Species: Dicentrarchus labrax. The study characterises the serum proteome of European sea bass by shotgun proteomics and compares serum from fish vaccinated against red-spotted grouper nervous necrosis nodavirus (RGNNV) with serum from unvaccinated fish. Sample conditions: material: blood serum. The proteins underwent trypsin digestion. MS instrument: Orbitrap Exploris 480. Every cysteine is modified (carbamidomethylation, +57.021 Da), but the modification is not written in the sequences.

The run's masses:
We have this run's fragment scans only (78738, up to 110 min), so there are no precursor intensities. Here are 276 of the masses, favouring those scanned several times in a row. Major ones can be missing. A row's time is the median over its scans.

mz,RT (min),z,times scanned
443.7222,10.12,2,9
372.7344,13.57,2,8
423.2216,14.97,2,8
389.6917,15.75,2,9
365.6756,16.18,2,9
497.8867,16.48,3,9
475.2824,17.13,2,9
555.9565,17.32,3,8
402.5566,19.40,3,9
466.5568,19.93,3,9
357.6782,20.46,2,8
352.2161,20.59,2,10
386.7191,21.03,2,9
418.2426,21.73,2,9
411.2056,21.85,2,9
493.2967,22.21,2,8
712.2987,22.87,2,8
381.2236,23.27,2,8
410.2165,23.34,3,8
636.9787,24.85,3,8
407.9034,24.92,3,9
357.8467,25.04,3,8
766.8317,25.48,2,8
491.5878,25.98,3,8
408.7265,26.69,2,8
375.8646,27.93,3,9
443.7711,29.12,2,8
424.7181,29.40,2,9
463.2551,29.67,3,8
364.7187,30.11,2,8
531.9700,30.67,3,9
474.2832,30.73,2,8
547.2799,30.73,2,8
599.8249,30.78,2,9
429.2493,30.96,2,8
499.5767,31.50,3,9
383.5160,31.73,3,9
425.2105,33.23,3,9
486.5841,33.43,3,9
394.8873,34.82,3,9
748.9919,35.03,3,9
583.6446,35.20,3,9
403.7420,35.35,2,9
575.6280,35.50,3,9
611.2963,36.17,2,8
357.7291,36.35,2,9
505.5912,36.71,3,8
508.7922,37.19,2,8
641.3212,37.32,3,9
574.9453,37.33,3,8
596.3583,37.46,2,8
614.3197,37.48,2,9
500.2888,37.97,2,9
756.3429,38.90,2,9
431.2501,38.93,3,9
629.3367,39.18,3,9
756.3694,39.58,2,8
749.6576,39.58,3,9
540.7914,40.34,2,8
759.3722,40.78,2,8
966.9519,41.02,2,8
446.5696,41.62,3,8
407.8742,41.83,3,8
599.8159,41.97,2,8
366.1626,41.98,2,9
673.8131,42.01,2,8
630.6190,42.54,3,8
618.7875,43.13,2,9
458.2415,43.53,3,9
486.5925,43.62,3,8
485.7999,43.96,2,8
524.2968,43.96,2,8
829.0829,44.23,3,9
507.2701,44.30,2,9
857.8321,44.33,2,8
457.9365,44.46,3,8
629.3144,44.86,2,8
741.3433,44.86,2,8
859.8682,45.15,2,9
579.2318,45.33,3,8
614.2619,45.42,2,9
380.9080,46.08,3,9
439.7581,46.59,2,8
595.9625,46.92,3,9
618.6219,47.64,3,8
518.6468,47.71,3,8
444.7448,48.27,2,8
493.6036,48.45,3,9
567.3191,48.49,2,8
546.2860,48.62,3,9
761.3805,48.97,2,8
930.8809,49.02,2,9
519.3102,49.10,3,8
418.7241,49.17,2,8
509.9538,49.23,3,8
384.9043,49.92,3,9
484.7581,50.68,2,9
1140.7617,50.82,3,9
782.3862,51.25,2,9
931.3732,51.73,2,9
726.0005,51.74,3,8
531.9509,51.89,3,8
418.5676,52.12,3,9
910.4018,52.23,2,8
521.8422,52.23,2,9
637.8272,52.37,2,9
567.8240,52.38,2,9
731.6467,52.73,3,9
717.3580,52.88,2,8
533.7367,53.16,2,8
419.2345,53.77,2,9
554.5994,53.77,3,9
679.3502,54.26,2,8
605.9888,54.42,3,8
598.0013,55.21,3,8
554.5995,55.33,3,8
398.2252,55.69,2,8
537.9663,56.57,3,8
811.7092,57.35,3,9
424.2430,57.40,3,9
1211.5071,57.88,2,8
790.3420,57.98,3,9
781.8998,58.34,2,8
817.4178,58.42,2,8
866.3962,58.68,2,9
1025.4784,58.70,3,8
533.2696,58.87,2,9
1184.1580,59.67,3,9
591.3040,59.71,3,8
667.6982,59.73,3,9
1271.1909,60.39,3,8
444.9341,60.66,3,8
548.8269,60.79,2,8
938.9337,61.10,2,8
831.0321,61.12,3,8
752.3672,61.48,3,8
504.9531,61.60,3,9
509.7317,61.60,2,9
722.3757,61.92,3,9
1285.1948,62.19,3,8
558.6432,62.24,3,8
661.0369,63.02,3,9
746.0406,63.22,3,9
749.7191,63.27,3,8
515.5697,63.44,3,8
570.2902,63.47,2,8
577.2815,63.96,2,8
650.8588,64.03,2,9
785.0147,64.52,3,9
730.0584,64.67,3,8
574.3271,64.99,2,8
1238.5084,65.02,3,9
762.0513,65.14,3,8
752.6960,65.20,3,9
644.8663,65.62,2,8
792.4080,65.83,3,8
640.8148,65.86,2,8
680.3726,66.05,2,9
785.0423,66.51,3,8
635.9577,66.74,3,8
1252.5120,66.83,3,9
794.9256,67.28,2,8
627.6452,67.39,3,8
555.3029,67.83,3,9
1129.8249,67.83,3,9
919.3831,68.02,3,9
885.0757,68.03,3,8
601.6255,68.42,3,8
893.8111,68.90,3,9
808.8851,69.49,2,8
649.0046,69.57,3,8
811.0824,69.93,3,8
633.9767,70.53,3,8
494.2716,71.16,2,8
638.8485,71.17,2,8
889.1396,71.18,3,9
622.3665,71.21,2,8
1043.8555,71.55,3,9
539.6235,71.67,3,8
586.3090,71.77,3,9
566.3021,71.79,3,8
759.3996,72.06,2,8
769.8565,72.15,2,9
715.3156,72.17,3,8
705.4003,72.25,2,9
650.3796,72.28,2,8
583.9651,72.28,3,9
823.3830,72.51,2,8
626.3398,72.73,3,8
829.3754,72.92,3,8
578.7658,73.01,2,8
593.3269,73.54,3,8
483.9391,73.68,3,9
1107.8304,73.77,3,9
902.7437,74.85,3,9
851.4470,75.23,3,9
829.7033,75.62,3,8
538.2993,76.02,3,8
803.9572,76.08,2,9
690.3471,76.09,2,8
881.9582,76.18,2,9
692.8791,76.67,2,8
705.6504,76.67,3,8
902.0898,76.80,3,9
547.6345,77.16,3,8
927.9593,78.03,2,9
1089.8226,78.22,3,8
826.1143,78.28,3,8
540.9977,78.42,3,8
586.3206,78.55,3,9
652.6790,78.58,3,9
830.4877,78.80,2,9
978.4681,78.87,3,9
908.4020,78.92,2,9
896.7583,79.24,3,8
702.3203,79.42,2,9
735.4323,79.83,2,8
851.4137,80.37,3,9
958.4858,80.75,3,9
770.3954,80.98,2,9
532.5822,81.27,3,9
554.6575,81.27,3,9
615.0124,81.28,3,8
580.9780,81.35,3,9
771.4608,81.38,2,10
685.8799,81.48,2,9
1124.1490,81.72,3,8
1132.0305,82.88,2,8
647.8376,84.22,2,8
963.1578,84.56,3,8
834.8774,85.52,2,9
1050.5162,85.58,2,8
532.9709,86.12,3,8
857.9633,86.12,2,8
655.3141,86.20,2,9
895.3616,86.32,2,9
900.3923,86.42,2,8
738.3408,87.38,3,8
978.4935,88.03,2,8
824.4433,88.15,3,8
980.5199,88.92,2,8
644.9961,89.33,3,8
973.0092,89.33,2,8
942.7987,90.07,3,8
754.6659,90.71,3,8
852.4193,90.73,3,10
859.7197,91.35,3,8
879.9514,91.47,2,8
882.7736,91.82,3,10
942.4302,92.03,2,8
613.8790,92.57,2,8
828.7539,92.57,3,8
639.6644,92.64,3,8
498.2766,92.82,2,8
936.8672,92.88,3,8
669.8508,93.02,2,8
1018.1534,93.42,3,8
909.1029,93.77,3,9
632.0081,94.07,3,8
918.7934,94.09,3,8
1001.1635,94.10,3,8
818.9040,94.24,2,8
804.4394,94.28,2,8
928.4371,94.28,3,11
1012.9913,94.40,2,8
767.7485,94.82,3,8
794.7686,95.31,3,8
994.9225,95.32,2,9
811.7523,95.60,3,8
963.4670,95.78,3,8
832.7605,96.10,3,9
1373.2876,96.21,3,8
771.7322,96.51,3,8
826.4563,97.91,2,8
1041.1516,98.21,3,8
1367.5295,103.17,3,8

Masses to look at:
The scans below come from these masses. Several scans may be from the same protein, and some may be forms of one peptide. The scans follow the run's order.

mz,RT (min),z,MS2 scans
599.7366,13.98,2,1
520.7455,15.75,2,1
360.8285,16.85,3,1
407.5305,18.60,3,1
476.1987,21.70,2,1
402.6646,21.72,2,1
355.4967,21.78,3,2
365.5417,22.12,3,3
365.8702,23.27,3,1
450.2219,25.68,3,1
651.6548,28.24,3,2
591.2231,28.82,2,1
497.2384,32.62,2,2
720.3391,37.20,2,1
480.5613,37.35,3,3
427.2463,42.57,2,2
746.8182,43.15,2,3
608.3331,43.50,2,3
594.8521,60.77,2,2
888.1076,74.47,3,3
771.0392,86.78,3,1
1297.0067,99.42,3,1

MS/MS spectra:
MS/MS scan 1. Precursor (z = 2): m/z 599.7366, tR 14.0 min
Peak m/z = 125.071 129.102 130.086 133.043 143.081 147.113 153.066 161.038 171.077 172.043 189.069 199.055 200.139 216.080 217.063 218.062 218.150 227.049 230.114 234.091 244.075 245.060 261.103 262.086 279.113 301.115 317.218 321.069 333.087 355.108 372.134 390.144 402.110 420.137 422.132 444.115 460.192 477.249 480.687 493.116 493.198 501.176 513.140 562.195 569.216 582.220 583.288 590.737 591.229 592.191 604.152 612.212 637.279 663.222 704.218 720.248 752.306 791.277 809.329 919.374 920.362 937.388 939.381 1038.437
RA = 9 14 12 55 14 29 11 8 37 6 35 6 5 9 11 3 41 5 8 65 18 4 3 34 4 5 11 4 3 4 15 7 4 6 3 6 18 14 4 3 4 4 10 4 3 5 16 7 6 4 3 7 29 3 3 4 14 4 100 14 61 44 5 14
Rank 1: CTQGDCCVAK (0.99)
Peak assignments: y1 +K = 147.113, y2 +A = 218.150, y3 +V = 317.218, y4 +C = 477.249, y5 +C = 637.279, y6 +D = 752.306, y7 +G = 809.329, y8 +Q = 937.388, y9 +T = 1038.437, b2 +CT = 262.086, b3 +Q = 390.144, b5 +GD = 562.195, y1-H2O = 129.102, y1-NH3 = 130.086, y2-H2O = 200.139, y8-H2O = 919.374, y8-NH3 = 920.362, y8-H2O++ = 460.192, b2-H2O = 244.075, b3-H2O = 372.134, b6-H2O = 704.218, a1 = 133.043, a2 = 234.091, precursor-H2O++ = 590.737, precursor-NH3++ = 591.229, internal-TQ = 230.114, internal-QGD = 301.115, internal-CC = 321.069, internal-GDC = 333.087, internal-CCV = 420.137, internal-GDCC = 493.116

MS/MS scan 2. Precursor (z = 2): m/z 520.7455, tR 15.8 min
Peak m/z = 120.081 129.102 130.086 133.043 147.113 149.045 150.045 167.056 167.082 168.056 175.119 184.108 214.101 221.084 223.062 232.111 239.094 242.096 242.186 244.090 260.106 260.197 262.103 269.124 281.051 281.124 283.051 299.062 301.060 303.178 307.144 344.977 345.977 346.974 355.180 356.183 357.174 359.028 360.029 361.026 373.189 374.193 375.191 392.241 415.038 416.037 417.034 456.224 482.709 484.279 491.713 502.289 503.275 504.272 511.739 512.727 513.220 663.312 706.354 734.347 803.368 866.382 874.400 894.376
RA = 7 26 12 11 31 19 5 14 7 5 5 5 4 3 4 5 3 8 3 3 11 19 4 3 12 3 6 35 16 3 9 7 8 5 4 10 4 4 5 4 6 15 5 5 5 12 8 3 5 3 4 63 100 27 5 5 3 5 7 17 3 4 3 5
Rank 1: ERETFACK (0.90)
Peak assignments: y1 +K = 147.113, y2 +C = 307.144, y7++ = 456.224, b5 = 663.312, b6 +A = 734.347, b7 +C = 894.376, y1-H2O = 129.102, y1-NH3 = 130.086, b2-NH3 = 269.124, a6 = 706.354, a7 = 866.382, precursor-H2O++ = 511.739, F immonium = 120.081, C(cam) immonium = 133.043

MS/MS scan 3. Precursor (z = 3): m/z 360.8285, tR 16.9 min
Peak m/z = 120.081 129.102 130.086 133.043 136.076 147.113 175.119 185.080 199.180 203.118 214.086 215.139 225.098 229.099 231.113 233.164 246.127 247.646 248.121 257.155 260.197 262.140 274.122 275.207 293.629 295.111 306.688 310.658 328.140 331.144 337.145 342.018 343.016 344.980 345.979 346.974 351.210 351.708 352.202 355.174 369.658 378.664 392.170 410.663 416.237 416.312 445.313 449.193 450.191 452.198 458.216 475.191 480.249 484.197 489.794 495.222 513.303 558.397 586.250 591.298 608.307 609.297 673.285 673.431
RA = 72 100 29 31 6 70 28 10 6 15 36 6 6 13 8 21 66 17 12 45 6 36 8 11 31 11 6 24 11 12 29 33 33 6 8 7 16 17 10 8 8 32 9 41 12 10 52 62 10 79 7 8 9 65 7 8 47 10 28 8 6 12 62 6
Rank 1: LFM[+15.9949]SHGGCR (0.99)
Peak assignments: y1 +R = 175.119, y3 +GC = 392.170, y4 +G = 449.193, y4++ = 225.098, y5 +H = 586.250, y5++ = 293.629, y6 +S = 673.285, y6++ = 337.145, y7++ +M[+15.9949] = 410.663, y8++ +F = 484.197, b4 = 495.222, y6-H2O++ = 328.140, y7-CH4SO++ = 378.664, y8-CH4SO++ = 452.198, y8-H2O++ = 475.191, a2 = 233.164, F immonium = 120.081, C(cam) immonium = 133.043

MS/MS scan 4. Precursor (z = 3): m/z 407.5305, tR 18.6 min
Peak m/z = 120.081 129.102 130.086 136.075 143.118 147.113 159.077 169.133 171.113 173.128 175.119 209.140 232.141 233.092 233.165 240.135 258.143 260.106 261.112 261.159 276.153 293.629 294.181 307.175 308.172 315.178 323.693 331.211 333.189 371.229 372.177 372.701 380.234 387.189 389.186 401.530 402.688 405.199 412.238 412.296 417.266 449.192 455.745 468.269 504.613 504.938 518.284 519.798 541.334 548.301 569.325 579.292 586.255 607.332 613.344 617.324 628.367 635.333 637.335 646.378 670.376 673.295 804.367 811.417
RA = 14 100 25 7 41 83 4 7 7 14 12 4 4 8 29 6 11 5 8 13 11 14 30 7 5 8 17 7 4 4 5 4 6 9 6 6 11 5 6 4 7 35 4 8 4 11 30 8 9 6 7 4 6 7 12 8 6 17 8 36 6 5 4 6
Compared with scan 3, this peptide measures about 140.11 Da heavier. Recurring here: that scan's y1, y4, y5 and y5++. Moved by the same mass: scan 3's b4 to 635.333 (b5 here).
Rank 1: RLFMSHGGCR (0.99)
Peak assignments: y1 +R = 175.119, y4 +GGC = 449.192, y5 +H = 586.255, y5++ = 293.629, b4 = 548.301, b5 +S = 635.333, b5-H2O = 617.324, precursor-H2O+++ = 401.530, F immonium = 120.081

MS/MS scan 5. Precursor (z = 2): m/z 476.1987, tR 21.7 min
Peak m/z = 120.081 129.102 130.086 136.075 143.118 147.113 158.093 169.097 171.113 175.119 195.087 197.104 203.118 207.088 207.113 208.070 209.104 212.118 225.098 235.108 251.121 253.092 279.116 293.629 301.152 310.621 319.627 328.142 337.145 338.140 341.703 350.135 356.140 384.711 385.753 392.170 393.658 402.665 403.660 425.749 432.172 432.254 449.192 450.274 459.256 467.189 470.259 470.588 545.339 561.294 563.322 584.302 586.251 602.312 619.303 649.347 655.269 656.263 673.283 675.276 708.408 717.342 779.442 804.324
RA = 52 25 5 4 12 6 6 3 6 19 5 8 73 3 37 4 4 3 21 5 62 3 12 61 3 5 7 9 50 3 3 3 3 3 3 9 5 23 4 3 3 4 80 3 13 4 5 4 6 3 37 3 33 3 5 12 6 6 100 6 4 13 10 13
Against scan 4, the neutral mass is about 269.19 Da lighter. Recurring here: that scan's y1, y4, y5 and y5++. Moved by the same mass: that scan's b4 to 279.116 (b2 here).
Rank 1: FMSHGGCR (0.99)
Peak assignments: y1 +R = 175.119, y3 +GC = 392.170, y4 +G = 449.192, y4++ = 225.098, y5 +H = 586.251, y5++ = 293.629, y6 +S = 673.283, y6++ = 337.145, y7 +M = 804.324, y7++ = 402.665, b2 +FM = 279.116, y1-NH3 = 158.093, y6-H2O = 655.269, y6-NH3 = 656.263, y6-H2O++ = 328.142, y7-H2O++ = 393.658, a2 = 251.121, precursor-H2O++ = 467.189, internal-HG = 195.087, internal-MSH = 356.140, F immonium = 120.081

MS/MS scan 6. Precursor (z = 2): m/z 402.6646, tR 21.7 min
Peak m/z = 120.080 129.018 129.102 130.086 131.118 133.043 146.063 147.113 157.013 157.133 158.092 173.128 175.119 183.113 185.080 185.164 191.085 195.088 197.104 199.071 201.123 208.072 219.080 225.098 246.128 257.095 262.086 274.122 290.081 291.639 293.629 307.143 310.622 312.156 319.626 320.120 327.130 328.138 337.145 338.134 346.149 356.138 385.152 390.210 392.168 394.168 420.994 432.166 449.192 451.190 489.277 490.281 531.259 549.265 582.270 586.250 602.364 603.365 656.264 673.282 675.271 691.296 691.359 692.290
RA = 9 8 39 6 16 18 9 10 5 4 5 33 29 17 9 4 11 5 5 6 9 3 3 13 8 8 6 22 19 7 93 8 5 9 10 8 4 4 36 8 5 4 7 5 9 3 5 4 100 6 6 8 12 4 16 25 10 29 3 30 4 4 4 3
Relative to scan 5, the neutral mass is about 147.07 Da lighter. The peaks in common include that scan's y1, y3, y4, y4++, y5, y5++, y6 and y6++.
Rank 1: MSHGGCR (0.98)
Peak assignments: y1 +R = 175.119, y3 +GC = 392.168, y4 +G = 449.192, y4++ = 225.098, y5 +H = 586.250, y5++ = 293.629, y6 +S = 673.282, y6++ = 337.145, b2 +MS = 219.080, b3 +H = 356.138, y1-NH3 = 158.092, y4-NH3 = 432.166, a2 = 191.085, internal-HG = 195.088, C(cam) immonium = 133.043

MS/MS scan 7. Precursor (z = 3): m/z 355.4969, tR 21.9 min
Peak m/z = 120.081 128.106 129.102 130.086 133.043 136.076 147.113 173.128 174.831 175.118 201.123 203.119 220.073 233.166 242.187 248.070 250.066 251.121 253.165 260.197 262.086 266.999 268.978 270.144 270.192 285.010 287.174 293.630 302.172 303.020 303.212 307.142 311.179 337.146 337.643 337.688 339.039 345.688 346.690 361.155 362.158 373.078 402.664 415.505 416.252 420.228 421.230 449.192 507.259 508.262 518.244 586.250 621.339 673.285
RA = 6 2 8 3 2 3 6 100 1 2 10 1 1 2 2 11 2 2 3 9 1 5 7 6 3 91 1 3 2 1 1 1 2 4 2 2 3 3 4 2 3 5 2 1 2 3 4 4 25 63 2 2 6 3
Against scan 3, the neutral mass is about 15.99 Da lighter. Recurring here: that scan's y1, y4, y5, y5++, y6 and y6++. Shifted by that mass, divided by the ion's charge: scan 3's y7++ to 402.664.
Rank 1: LFMSHGGCR (0.90)
Peak assignments: y1 +R = 175.118, y4 +GGC = 449.192, y5 +H = 586.250, y5++ = 293.630, y6 +S = 673.285, y6++ = 337.146, y7++ +M = 402.664, a2 = 233.166, F immonium = 120.081, C(cam) immonium = 133.043

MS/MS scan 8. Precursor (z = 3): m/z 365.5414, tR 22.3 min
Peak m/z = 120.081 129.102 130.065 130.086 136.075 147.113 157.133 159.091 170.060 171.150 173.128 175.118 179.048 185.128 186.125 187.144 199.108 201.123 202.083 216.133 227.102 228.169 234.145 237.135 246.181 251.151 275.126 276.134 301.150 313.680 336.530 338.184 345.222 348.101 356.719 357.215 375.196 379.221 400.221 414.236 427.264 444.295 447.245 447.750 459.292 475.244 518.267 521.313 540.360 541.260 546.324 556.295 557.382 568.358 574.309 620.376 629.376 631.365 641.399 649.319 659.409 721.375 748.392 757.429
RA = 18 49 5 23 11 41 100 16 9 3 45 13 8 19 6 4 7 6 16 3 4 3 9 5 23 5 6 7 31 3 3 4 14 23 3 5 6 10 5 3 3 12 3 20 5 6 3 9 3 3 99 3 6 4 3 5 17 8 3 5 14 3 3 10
Rank 1: SLHHVFQVK (0.99)
Peak assignments: y1 +K = 147.113, y2 +V = 246.181, y4 +FQ = 521.313, y5 +V = 620.376, y6 +H = 757.429, y6++ = 379.221, y7++ +H = 447.750, y8+++ +L = 336.530, b2 +SL = 201.123, b3 +H = 338.184, b4 +H = 475.244, b5 +V = 574.309, b6 +F = 721.375, y1-H2O = 129.102, y1-NH3 = 130.086, y2-H2O = 228.169, y3-NH3 = 357.215, b5-H2O = 556.295, a2 = 173.128, a4 = 447.245, F immonium = 120.081

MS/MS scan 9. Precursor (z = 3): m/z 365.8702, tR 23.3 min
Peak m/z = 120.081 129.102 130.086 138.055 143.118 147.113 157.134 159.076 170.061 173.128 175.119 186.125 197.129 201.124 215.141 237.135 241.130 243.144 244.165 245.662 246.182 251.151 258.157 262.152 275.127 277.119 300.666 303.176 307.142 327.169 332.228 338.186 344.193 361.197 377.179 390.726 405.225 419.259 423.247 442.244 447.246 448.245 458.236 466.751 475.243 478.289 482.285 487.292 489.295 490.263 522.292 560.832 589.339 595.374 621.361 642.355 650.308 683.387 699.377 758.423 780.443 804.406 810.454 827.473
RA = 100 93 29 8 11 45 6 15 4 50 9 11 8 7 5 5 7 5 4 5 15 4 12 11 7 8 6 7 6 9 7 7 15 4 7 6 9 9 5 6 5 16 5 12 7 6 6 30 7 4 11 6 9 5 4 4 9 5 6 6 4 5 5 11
Against scan 8, this peptide measures about 0.99 Da heavier. The peaks in common include scan 8's b2, b3, b4, y1 and y2. Shifted by that mass, divided by the ion's charge: scan 8's y4 to 522.292, y5 to 621.361, y6 to 758.423, y7++ to 448.245.
Rank 1: SLHHVFQ[+0.9840]VK (0.98)
Peak assignments: y1 +K = 147.113, y2 +V = 246.182, y4 +FQ[+0.9840] = 522.292, y5 +V = 621.361, y6 +H = 758.423, y7++ +H = 448.245, b2 +SL = 201.124, b3 +H = 338.186, b4 +H = 475.243, b6++ +VF = 361.197, y1-H2O = 129.102, y1-NH3 = 130.086, a2 = 173.128, a4 = 447.246, F immonium = 120.081

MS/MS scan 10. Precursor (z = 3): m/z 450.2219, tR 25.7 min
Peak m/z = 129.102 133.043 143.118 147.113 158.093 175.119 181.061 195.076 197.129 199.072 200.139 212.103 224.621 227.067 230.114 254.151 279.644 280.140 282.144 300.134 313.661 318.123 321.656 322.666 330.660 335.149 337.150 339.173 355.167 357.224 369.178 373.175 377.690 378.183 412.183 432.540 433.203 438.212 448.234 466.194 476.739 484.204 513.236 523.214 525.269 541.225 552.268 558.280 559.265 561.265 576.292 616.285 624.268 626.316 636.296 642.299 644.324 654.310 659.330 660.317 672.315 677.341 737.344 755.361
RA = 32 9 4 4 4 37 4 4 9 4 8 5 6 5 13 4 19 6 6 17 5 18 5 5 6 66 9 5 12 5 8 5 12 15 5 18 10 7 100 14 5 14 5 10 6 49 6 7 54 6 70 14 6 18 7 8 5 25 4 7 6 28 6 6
Rank 1: EDKEGLTQICR (0.99)
Peak assignments: y1 +R = 175.119, y2 +C = 335.149, y3 +I = 448.234, y3++ = 224.621, y4 +Q = 576.292, y5 +T = 677.341, y5++ = 339.173, b3 +EDK = 373.175, b6 +EGL = 672.315, y1-NH3 = 158.093, y2-NH3 = 318.123, y4-H2O = 558.280, y4-NH3 = 559.265, y4-NH3++ = 280.140, y5-H2O = 659.330, y5-NH3 = 660.317, y5-NH3++ = 330.660, b2-H2O = 227.067, b4-H2O = 484.204, b5-H2O = 541.225, b6-H2O = 654.310, b7-H2O = 755.361, b7-H2O++ = 378.183, a6 = 644.324, internal-TQ-H2O = 212.103, internal-TQ = 230.114, C(cam) immonium = 133.043

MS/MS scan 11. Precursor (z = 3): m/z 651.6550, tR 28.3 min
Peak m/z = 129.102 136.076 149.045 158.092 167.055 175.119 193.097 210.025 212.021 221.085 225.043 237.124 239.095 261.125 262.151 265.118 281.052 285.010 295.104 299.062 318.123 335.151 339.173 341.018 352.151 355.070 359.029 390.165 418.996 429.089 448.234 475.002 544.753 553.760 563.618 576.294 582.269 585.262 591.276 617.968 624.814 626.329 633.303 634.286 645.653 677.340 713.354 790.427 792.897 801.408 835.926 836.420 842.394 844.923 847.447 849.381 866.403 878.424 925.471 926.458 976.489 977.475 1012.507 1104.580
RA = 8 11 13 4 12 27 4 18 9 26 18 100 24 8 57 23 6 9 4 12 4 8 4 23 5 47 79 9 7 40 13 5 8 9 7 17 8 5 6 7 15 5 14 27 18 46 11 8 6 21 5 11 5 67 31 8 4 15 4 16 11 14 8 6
Against scan 10, the neutral mass is about 604.30 Da heavier. The peaks in common include scan 10's y1, y2, y3, y4, y5 and y5++. Moved by the same mass: that scan's b3 to 977.475 (b8 here).
Rank 1: TYSPREDKEGLTQICR (0.99)
Peak assignments: y1 +R = 175.119, y2 +C = 335.151, y3 +I = 448.234, y4 +Q = 576.294, y5 +T = 677.340, y5++ = 339.173, y6 +L = 790.427, y7 +G = 847.447, y8 +E = 976.489, y9 +K = 1104.580, y13++ = 801.408, y14++ +S = 844.923, y14+++ = 563.618, y15++ +Y = 926.458, b2 +TY = 265.118, b3 +S = 352.151, b7 = 849.381, b8 +K = 977.475, b9++ +E = 553.760, b10++ +G = 582.269, y1-NH3 = 158.092, y2-NH3 = 318.123, y13-NH3++ = 792.897, y14-H2O++ = 835.926, y14-NH3++ = 836.420, b9-H2O++ = 544.753, a2 = 237.124, precursor-H2O+++ = 645.653, internal-PREDK = 626.329, Y immonium = 136.076

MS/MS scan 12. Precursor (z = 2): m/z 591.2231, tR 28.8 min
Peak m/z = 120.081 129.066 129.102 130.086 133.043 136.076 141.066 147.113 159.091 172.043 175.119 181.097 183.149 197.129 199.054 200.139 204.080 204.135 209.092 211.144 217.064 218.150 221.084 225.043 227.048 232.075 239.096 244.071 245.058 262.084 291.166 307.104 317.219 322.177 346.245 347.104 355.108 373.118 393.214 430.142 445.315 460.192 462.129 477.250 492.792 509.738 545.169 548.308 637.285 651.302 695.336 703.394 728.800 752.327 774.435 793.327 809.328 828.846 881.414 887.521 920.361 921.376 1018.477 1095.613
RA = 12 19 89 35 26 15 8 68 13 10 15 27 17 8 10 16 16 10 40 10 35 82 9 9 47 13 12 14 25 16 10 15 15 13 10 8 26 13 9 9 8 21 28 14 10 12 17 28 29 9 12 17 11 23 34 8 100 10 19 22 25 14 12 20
Relative to scan 1, this peptide measures about 17.03 Da lighter. Shared peaks include that scan's b2, y1, y2, y3, y4, y5 and y7. Moved by the same mass: that scan's b3 to 373.118, b5 to 545.169, y8 to 920.361.
Rank 1: CTQ[-17.0265]GDCCVAK (0.70) or something else (0.30)
Peak assignments: y1 +K = 147.113, y2 +A = 218.150, y3 +V = 317.219, y4 +C = 477.250, y5 +C = 637.285, y7 +GD = 809.328, y8 +Q[-17.0265] = 920.361, b2 +CT = 262.084, b3 +Q[-17.0265] = 373.118, b4 +G = 430.142, b5 +D = 545.169, y1-H2O = 129.102, y1-NH3 = 130.086, y2-H2O = 200.139, b3-H2O = 355.108, a1 = 133.043

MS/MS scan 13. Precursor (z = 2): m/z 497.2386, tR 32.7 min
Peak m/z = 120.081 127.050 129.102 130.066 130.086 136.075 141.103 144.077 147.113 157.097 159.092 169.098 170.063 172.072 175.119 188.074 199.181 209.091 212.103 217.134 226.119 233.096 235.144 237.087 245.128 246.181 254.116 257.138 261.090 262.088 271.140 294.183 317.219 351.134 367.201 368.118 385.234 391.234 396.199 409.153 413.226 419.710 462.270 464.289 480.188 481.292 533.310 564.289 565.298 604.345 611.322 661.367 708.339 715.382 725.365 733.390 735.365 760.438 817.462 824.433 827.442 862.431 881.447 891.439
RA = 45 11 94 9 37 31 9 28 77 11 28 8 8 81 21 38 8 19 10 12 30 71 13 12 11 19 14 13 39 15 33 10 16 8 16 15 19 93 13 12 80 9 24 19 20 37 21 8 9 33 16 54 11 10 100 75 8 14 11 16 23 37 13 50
Rank 1: MEEAAAPFK (0.99)
Peak assignments: y1 +K = 147.113, y2 +F = 294.183, y3 +P = 391.234, y4 +A = 462.270, y5 +A = 533.310, y6 +A = 604.345, y7 +E = 733.390, y7++ = 367.201, y8 +E = 862.431, b2 +ME = 261.090, y1-H2O = 129.102, y1-NH3 = 130.086, y7-H2O = 715.382, a2 = 233.096, F immonium = 120.081

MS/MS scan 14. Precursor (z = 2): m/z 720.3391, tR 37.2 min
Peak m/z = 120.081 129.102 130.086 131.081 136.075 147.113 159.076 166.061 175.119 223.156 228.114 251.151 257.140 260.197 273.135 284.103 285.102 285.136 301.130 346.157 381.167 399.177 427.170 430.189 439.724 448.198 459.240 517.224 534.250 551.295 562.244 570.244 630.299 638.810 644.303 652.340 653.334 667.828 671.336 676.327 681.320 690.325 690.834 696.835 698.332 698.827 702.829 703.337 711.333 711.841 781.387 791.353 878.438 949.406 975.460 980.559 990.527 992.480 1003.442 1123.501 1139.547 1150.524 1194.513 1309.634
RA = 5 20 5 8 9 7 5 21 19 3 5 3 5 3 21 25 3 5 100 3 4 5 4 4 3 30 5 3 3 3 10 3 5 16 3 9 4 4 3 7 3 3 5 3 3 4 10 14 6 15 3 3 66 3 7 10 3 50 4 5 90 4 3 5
Rank 1: YHFNPETAYAAR (0.99)
Peak assignments: y1 +R = 175.119, y5 = 551.295, y6 +T = 652.340, y7 +E = 781.387, y8 +P = 878.438, y8++ = 439.724, y9 +N = 992.480, y10 +F = 1139.547, y11++ +H = 638.810, b2 +YH = 301.130, b3 +F = 448.198, b4 +N = 562.244, b9 = 1123.501, b10 +A = 1194.513, y9-NH3 = 975.460, y11-NH3++ = 630.299, b3-H2O = 430.189, a2 = 273.135, a4 = 534.250, precursor-H2O++ = 711.333, internal-HF-CO = 257.140, internal-HF = 285.136, internal-HFN = 399.177, F immonium = 120.081, Y immonium = 136.075

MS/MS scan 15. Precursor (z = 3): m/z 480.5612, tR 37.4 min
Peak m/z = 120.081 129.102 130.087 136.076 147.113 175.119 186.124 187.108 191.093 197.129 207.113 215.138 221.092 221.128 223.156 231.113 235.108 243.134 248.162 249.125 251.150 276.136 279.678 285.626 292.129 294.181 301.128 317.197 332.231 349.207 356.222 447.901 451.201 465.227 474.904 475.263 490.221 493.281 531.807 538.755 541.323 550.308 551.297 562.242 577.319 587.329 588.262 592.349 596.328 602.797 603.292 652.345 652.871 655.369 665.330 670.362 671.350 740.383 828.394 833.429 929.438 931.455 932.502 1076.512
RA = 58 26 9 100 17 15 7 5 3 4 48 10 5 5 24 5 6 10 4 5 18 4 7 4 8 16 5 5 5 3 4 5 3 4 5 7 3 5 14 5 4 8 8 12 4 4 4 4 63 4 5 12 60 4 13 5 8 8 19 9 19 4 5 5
The same neutral mass as scan 14, in a different charge state and at about the same time. The peaks in common include scan 14's b2, b4, y1, y5 and y6.
Rank 1: YHFNPETAYAAR (0.98)
Peak assignments: y1 +R = 175.119, y3 +AA = 317.197, y5 +AY = 551.297, y6 +T = 652.345, b2 +YH = 301.128, b4 +FN = 562.242, F immonium = 120.081, Y immonium = 136.076

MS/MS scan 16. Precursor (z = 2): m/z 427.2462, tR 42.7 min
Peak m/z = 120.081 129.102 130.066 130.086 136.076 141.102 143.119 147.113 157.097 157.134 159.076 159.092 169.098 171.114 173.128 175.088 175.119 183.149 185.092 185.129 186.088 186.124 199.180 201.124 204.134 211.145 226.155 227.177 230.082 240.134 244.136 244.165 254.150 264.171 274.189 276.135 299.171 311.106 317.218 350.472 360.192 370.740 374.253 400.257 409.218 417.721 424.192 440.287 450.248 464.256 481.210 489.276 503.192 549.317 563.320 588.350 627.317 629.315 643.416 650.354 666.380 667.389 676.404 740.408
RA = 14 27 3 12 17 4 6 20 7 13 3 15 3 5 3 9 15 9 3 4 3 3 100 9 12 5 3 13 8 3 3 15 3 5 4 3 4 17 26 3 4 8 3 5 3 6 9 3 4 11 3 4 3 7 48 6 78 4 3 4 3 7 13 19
Rank 1: LIYM[+15.9949]LGK (0.99)
Peak assignments: y1 +K = 147.113, y2 +G = 204.134, y3 +L = 317.218, y4 +M[+15.9949] = 464.256, y5 +Y = 627.317, y6 +I = 740.408, b2 +LI = 227.177, b5 +YM[+15.9949]L = 650.354, y1-H2O = 129.102, y1-NH3 = 130.086, y2-H2O = 186.124, y4-CH4SO = 400.257, y5-CH4SO = 563.320, y6-CH4SO = 676.404, a2 = 199.180, internal-LG-CO = 143.119, internal-LG = 171.114, internal-YM[+15.9949] = 311.106, internal-IYM[+15.9949] = 424.192, internal-YM[+15.9949]LG = 481.210, Y immonium = 136.076

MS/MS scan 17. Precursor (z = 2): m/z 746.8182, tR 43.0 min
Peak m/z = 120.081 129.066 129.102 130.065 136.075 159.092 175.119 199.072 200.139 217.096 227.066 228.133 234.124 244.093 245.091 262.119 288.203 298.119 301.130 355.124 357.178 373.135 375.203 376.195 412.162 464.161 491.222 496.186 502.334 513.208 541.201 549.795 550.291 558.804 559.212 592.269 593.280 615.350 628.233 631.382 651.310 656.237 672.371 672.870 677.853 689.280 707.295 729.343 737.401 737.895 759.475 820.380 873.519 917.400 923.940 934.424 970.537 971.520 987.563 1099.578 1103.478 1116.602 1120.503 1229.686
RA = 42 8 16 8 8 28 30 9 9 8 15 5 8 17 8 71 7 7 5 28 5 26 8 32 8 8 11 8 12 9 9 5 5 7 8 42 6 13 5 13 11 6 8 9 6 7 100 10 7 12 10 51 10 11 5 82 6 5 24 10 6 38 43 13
Rank 1: EDQWNIDTDSNR (0.99)
Peak assignments: y1 +R = 175.119, y3 +SN = 376.195, y4 +D = 491.222, y5 +T = 592.269, y6 +D = 707.295, y7 +I = 820.380, y8 +N = 934.424, y9 +W = 1120.503, b3 +EDQ = 373.135, b4 +W = 559.212, y6-H2O = 689.280, y8-NH3 = 917.400, y9-NH3 = 1103.478, b2-H2O = 227.066, b3-H2O = 355.124, b4-H2O = 541.201, b5-NH3 = 656.237, internal-NI-CO = 200.139, internal-NI = 228.133, internal-DQ = 244.093, internal-WN = 301.130, W immonium = 159.092
Likely interfering peptide: FNIENNKETLLR, 2+, precursor 745.90. Ions: b2 = 262.119, y2 = 288.203, b3 = 375.203, y4 = 502.334, y5 = 631.382, y6 = 759.475, y7 = 873.519, y8 = 987.563, y9 = 1116.602, y10 = 1229.686

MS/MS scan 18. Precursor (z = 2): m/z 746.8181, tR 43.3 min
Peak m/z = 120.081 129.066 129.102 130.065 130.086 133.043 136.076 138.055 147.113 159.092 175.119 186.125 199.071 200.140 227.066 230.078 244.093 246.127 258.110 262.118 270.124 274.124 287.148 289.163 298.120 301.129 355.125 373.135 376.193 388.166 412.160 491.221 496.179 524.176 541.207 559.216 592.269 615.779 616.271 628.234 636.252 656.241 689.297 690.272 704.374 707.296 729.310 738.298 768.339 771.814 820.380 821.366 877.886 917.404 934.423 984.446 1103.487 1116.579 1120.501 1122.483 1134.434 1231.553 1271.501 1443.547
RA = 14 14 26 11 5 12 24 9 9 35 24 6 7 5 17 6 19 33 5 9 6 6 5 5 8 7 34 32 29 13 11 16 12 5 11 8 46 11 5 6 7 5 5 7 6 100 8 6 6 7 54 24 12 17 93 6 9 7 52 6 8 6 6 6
The same precursor as scan 17 and at about the same time. Recurring here: that scan's y1, y3, y4, y5, y6, y7, y8 and y9.
Rank 1: EDQWNIDTDSNR (0.99)
Peak assignments: y1 +R = 175.119, y2 +N = 289.163, y3 +S = 376.193, y4 +D = 491.221, y5 +T = 592.269, y6 +D = 707.296, y7 +I = 820.380, y8 +N = 934.423, y9 +W = 1120.501, b3 +EDQ = 373.135, b4 +W = 559.216, y6-NH3 = 690.272, y8-NH3 = 917.404, y10-H2O++ = 615.779, y10-NH3++ = 616.271, b2-H2O = 227.066, b3-H2O = 355.125, b4-H2O = 541.207, internal-DQ = 244.093, internal-WN = 301.129, W immonium = 159.092

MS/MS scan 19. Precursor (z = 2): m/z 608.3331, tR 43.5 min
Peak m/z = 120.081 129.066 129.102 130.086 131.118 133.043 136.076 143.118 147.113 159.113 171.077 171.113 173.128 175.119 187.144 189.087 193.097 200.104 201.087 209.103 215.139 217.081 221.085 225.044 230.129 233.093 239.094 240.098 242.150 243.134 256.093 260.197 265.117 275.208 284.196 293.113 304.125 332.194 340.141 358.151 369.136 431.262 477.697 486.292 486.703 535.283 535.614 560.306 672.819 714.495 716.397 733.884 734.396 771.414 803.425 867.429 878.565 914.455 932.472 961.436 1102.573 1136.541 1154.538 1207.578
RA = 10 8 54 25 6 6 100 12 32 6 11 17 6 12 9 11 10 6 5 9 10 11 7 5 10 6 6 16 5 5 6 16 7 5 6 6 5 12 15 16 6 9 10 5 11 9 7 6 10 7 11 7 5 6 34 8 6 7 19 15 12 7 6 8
Rank 1: LGLESGVEVGQK (0.99)
Peak assignments: y1 +K = 147.113, y3 +GQ = 332.194, y4 +V = 431.262, y5 +E = 560.306, y7 +GV = 716.397, y8 +S = 803.425, y9 +E = 932.472, y11 +GL = 1102.573, b2 +LG = 171.113, b3 +L = 284.196, y1-H2O = 129.102, y1-NH3 = 130.086, y9-H2O = 914.455, a2 = 143.118

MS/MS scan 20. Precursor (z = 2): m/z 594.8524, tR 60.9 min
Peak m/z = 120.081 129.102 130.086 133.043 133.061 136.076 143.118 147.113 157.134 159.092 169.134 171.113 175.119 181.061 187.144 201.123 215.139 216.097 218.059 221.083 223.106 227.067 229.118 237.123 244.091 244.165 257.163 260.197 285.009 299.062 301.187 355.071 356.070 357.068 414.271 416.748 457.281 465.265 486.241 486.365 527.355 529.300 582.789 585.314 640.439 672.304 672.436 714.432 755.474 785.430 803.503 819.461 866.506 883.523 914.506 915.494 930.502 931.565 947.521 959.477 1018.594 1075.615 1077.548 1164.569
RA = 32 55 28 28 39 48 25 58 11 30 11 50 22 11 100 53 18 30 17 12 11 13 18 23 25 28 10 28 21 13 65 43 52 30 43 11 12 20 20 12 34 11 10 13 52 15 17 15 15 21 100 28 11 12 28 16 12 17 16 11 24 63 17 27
Rank 1: LGSQYLIIGPK (0.99)
Peak assignments: y1 +K = 147.113, y2 +P = 244.165, y3 +G = 301.187, y4 +I = 414.271, y5 +I = 527.355, y6 +L = 640.439, y7 +Y = 803.503, y8 +Q = 931.565, y9 +S = 1018.594, y10 +G = 1075.615, b2 +LG = 171.113, y1-H2O = 129.102, y1-NH3 = 130.086, y10-H2O++ = 529.300, a2 = 143.118, Y immonium = 136.076
Likely interfering peptide: TLCGWSYELSVHSSR, 3+, precursor 594.61. Ions: y1 = 175.119, b2 = 215.139, y4 = 486.241, y5 = 585.314, y7 = 785.430, y10 = 1164.569

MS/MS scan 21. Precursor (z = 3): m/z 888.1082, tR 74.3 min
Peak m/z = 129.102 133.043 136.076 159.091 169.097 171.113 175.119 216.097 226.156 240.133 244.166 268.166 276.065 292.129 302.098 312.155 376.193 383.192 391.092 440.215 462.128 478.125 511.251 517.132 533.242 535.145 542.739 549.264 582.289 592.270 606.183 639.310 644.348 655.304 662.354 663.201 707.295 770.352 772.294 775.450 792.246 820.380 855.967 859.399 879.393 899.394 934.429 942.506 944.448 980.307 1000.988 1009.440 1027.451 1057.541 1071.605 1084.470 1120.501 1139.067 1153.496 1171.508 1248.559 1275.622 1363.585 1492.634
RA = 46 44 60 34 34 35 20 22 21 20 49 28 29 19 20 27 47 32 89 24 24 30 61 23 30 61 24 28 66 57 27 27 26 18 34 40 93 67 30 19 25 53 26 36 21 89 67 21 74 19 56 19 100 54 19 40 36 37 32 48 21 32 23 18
Against scan 17, this peptide measures about 1169.68 Da heavier. Recurring here: scan 17's y1, y3, y5, y6, y7, y8 and y9.
Rank 1: LGSQYLIIGPKEDQWNIDTDSNR (0.99)
Peak assignments: y1 +R = 175.119, y3 +SN = 376.193, y5 +TD = 592.270, y6 +D = 707.295, y7 +I = 820.380, y8 +N = 934.429, y9 +W = 1120.501, y10 +Q = 1248.559, y11 +D = 1363.585, y12 +E = 1492.634, y14++ +PK = 859.399, y16++ +IG = 944.448, y17++ +I = 1000.988, y18++ +L = 1057.541, y19++ +Y = 1139.067, b2 +LG = 171.113, b5 +SQY = 549.264, b6 +L = 662.354, y15-NH3++ = 879.393, b3-H2O = 240.133, b6-H2O = 644.348, internal-IGP = 268.166, Y immonium = 136.076, W immonium = 159.091

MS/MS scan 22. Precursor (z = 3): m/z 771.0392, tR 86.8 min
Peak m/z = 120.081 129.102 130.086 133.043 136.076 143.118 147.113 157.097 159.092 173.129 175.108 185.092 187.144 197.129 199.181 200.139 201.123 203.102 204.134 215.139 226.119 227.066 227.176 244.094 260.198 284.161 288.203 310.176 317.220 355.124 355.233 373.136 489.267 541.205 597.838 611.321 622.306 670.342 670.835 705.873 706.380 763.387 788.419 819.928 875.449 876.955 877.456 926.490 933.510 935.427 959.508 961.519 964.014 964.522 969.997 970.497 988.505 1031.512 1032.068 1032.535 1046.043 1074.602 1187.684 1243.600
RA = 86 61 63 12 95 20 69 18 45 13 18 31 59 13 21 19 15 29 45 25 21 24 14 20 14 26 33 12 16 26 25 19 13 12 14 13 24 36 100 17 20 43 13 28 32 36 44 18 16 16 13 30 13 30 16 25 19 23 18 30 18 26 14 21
Compared with scan 16, this peptide measures about 1457.62 Da heavier. The peaks in common include scan 16's y1, y2 and y3.
Rank 1: EDQWNIDTDSNRLIYMLGK (0.99)
Peak assignments: y1 +K = 147.113, y2 +G = 204.134, y3 +L = 317.220, y5 +YM = 611.321, y10++ = 597.838, y12++ +TD = 705.873, y13++ +D = 763.387, y14++ +I = 819.928, y15++ +N = 876.955, y16++ +W = 969.997, b3 +EDQ = 373.136, y1-H2O = 129.102, y1-NH3 = 130.086, b2-H2O = 227.066, b3-H2O = 355.124, b4-H2O = 541.205, Y immonium = 136.076, W immonium = 159.092, y12++ isotope = 706.380, y15++ isotope = 877.456, y16++ isotope = 970.497

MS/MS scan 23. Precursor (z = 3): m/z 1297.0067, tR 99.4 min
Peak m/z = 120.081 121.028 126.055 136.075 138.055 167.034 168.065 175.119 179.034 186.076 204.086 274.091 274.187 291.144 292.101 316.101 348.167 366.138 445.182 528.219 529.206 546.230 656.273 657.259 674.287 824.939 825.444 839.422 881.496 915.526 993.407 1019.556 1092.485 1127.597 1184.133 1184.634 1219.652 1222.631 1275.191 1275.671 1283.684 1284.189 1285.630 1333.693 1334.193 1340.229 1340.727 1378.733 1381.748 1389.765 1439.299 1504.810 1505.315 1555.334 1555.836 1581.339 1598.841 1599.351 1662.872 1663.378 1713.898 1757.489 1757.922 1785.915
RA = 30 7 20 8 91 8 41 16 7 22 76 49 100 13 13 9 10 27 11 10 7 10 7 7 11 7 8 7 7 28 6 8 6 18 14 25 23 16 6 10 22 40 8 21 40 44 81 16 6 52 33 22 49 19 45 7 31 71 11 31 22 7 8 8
Rank 1: GGGFGSTQSTMVVLQALSEYLINRPPPGDLSLNVDVR selected as M+1 (0.98)
Peak assignments: y1 +R = 175.119, y2 +V = 274.187, y8 = 915.526, y11 +PGD = 1184.634, y13 +PP = 1378.733, y15++ +NR = 824.939, y16++ +I = 881.496, y18++ +YL = 1019.556, y20++ +SE = 1127.597, y21++ +L = 1184.133, y22++ +A = 1219.652, y23++ +Q = 1283.684, y24++ +L = 1340.229, y25++ +V = 1389.765, y26++ +V = 1439.299, y27++ +M = 1504.810, y28++ +T = 1555.334, y29++ +S = 1598.841, y30++ +Q = 1662.872, b6-H2O = 445.182, b7-H2O = 546.230, b8-H2O = 674.287, b11-H2O = 993.407, b12-H2O = 1092.485, F immonium = 120.081, Y immonium = 136.075, y15++ isotope = 825.444, y23++ isotope = 1284.189, y24++ isotope = 1340.727, y27++ isotope = 1505.315, y28++ isotope = 1555.836, y29++ isotope = 1599.351, y30++ isotope = 1663.378

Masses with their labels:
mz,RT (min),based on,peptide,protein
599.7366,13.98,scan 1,CTQGDCCVAK,"Complement component c3b, tandem duplicate 1 (A0A8C4GSL5)"
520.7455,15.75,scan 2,ERETFACK,"Complement component c3b, tandem duplicate 1 (A0A8C4GSL5)"
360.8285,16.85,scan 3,LFM[+15.9949]SHGGCR,"Complement component c3b, tandem duplicate 1 (A0A8C4GSL5)"
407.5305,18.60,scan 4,RLFMSHGGCR,"Complement component c3b, tandem duplicate 1 (A0A8C4GSL5)"
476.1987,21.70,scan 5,FMSHGGCR,"Complement component c3b, tandem duplicate 1 (A0A8C4GSL5)"
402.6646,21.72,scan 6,MSHGGCR,"Complement component c3b, tandem duplicate 1 (A0A8C4GSL5)"
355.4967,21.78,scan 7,LFMSHGGCR,"Complement component c3b, tandem duplicate 1 (A0A8C4GSL5)"
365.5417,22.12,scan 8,SLHHVFQVK,"Complement component c3b, tandem duplicate 1 (A0A8C4GSL5)"
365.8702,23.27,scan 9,SLHHVFQ[+0.9840]VK,"Complement component c3b, tandem duplicate 1 (A0A8C4GSL5)"
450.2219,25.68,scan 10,EDKEGLTQICR,"Complement component c3b, tandem duplicate 1 (A0A8C4GSL5)"
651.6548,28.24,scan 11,TYSPREDKEGLTQICR,"Complement component c3b, tandem duplicate 1 (A0A8C4GSL5)"
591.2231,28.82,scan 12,CTQ[-17.0265]GDCCVAK (uncertain),"Complement component c3b, tandem duplicate 1 (A0A8C4GSL5), if the peptide is right"
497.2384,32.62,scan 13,MEEAAAPFK,"Complement component c3b, tandem duplicate 1 (A0A8C4GSL5)"
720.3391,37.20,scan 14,YHFNPETAYAAR,"Complement component c3b, tandem duplicate 1 (A0A8C4GSL5)"
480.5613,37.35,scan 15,YHFNPETAYAAR,"Complement component c3b, tandem duplicate 1 (A0A8C4GSL5)"
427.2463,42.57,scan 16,LIYM[+15.9949]LGK,"Complement component c3b, tandem duplicate 1 (A0A8C4GSL5)"
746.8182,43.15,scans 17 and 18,EDQWNIDTDSNR,"Complement component c3b, tandem duplicate 1 (A0A8C4GSL5)"
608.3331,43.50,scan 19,LGLESGVEVGQK,"Complement component c3b, tandem duplicate 1 (A0A8C4GSL5)"
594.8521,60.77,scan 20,LGSQYLIIGPK,"Complement component c3b, tandem duplicate 1 (A0A8C4GSL5)"
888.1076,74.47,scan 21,LGSQYLIIGPKEDQWNIDTDSNR,"Complement component c3b, tandem duplicate 1 (A0A8C4GSL5)"
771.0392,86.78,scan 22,EDQWNIDTDSNRLIYMLGK,"Complement component c3b, tandem duplicate 1 (A0A8C4GSL5)"
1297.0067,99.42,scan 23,GGGFGSTQSTMVVLQALSEYLINRPPPGDLSLNVDVR selected as M+1,"Complement component c3b, tandem duplicate 1 (A0A8C4GSL5)"

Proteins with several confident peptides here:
- Scans 1, 2, 3, 4, 5, 6, 7, 8, 9, 10, 11, 13, 14, 15, 16, 17, 18, 19, 20, 21, 22 and 23: 18 peptides of Complement component c3b, tandem duplicate 1 (LOC127354096, A0A8C4GSL5). These scans cover residues 1364-1372, 1381-1417, 1426-1437, 1609-1624, 1630-1639, 1649-1665, 1687-1708 and 1715-1744 of its 1784 residues. Scan 12 may belong here too.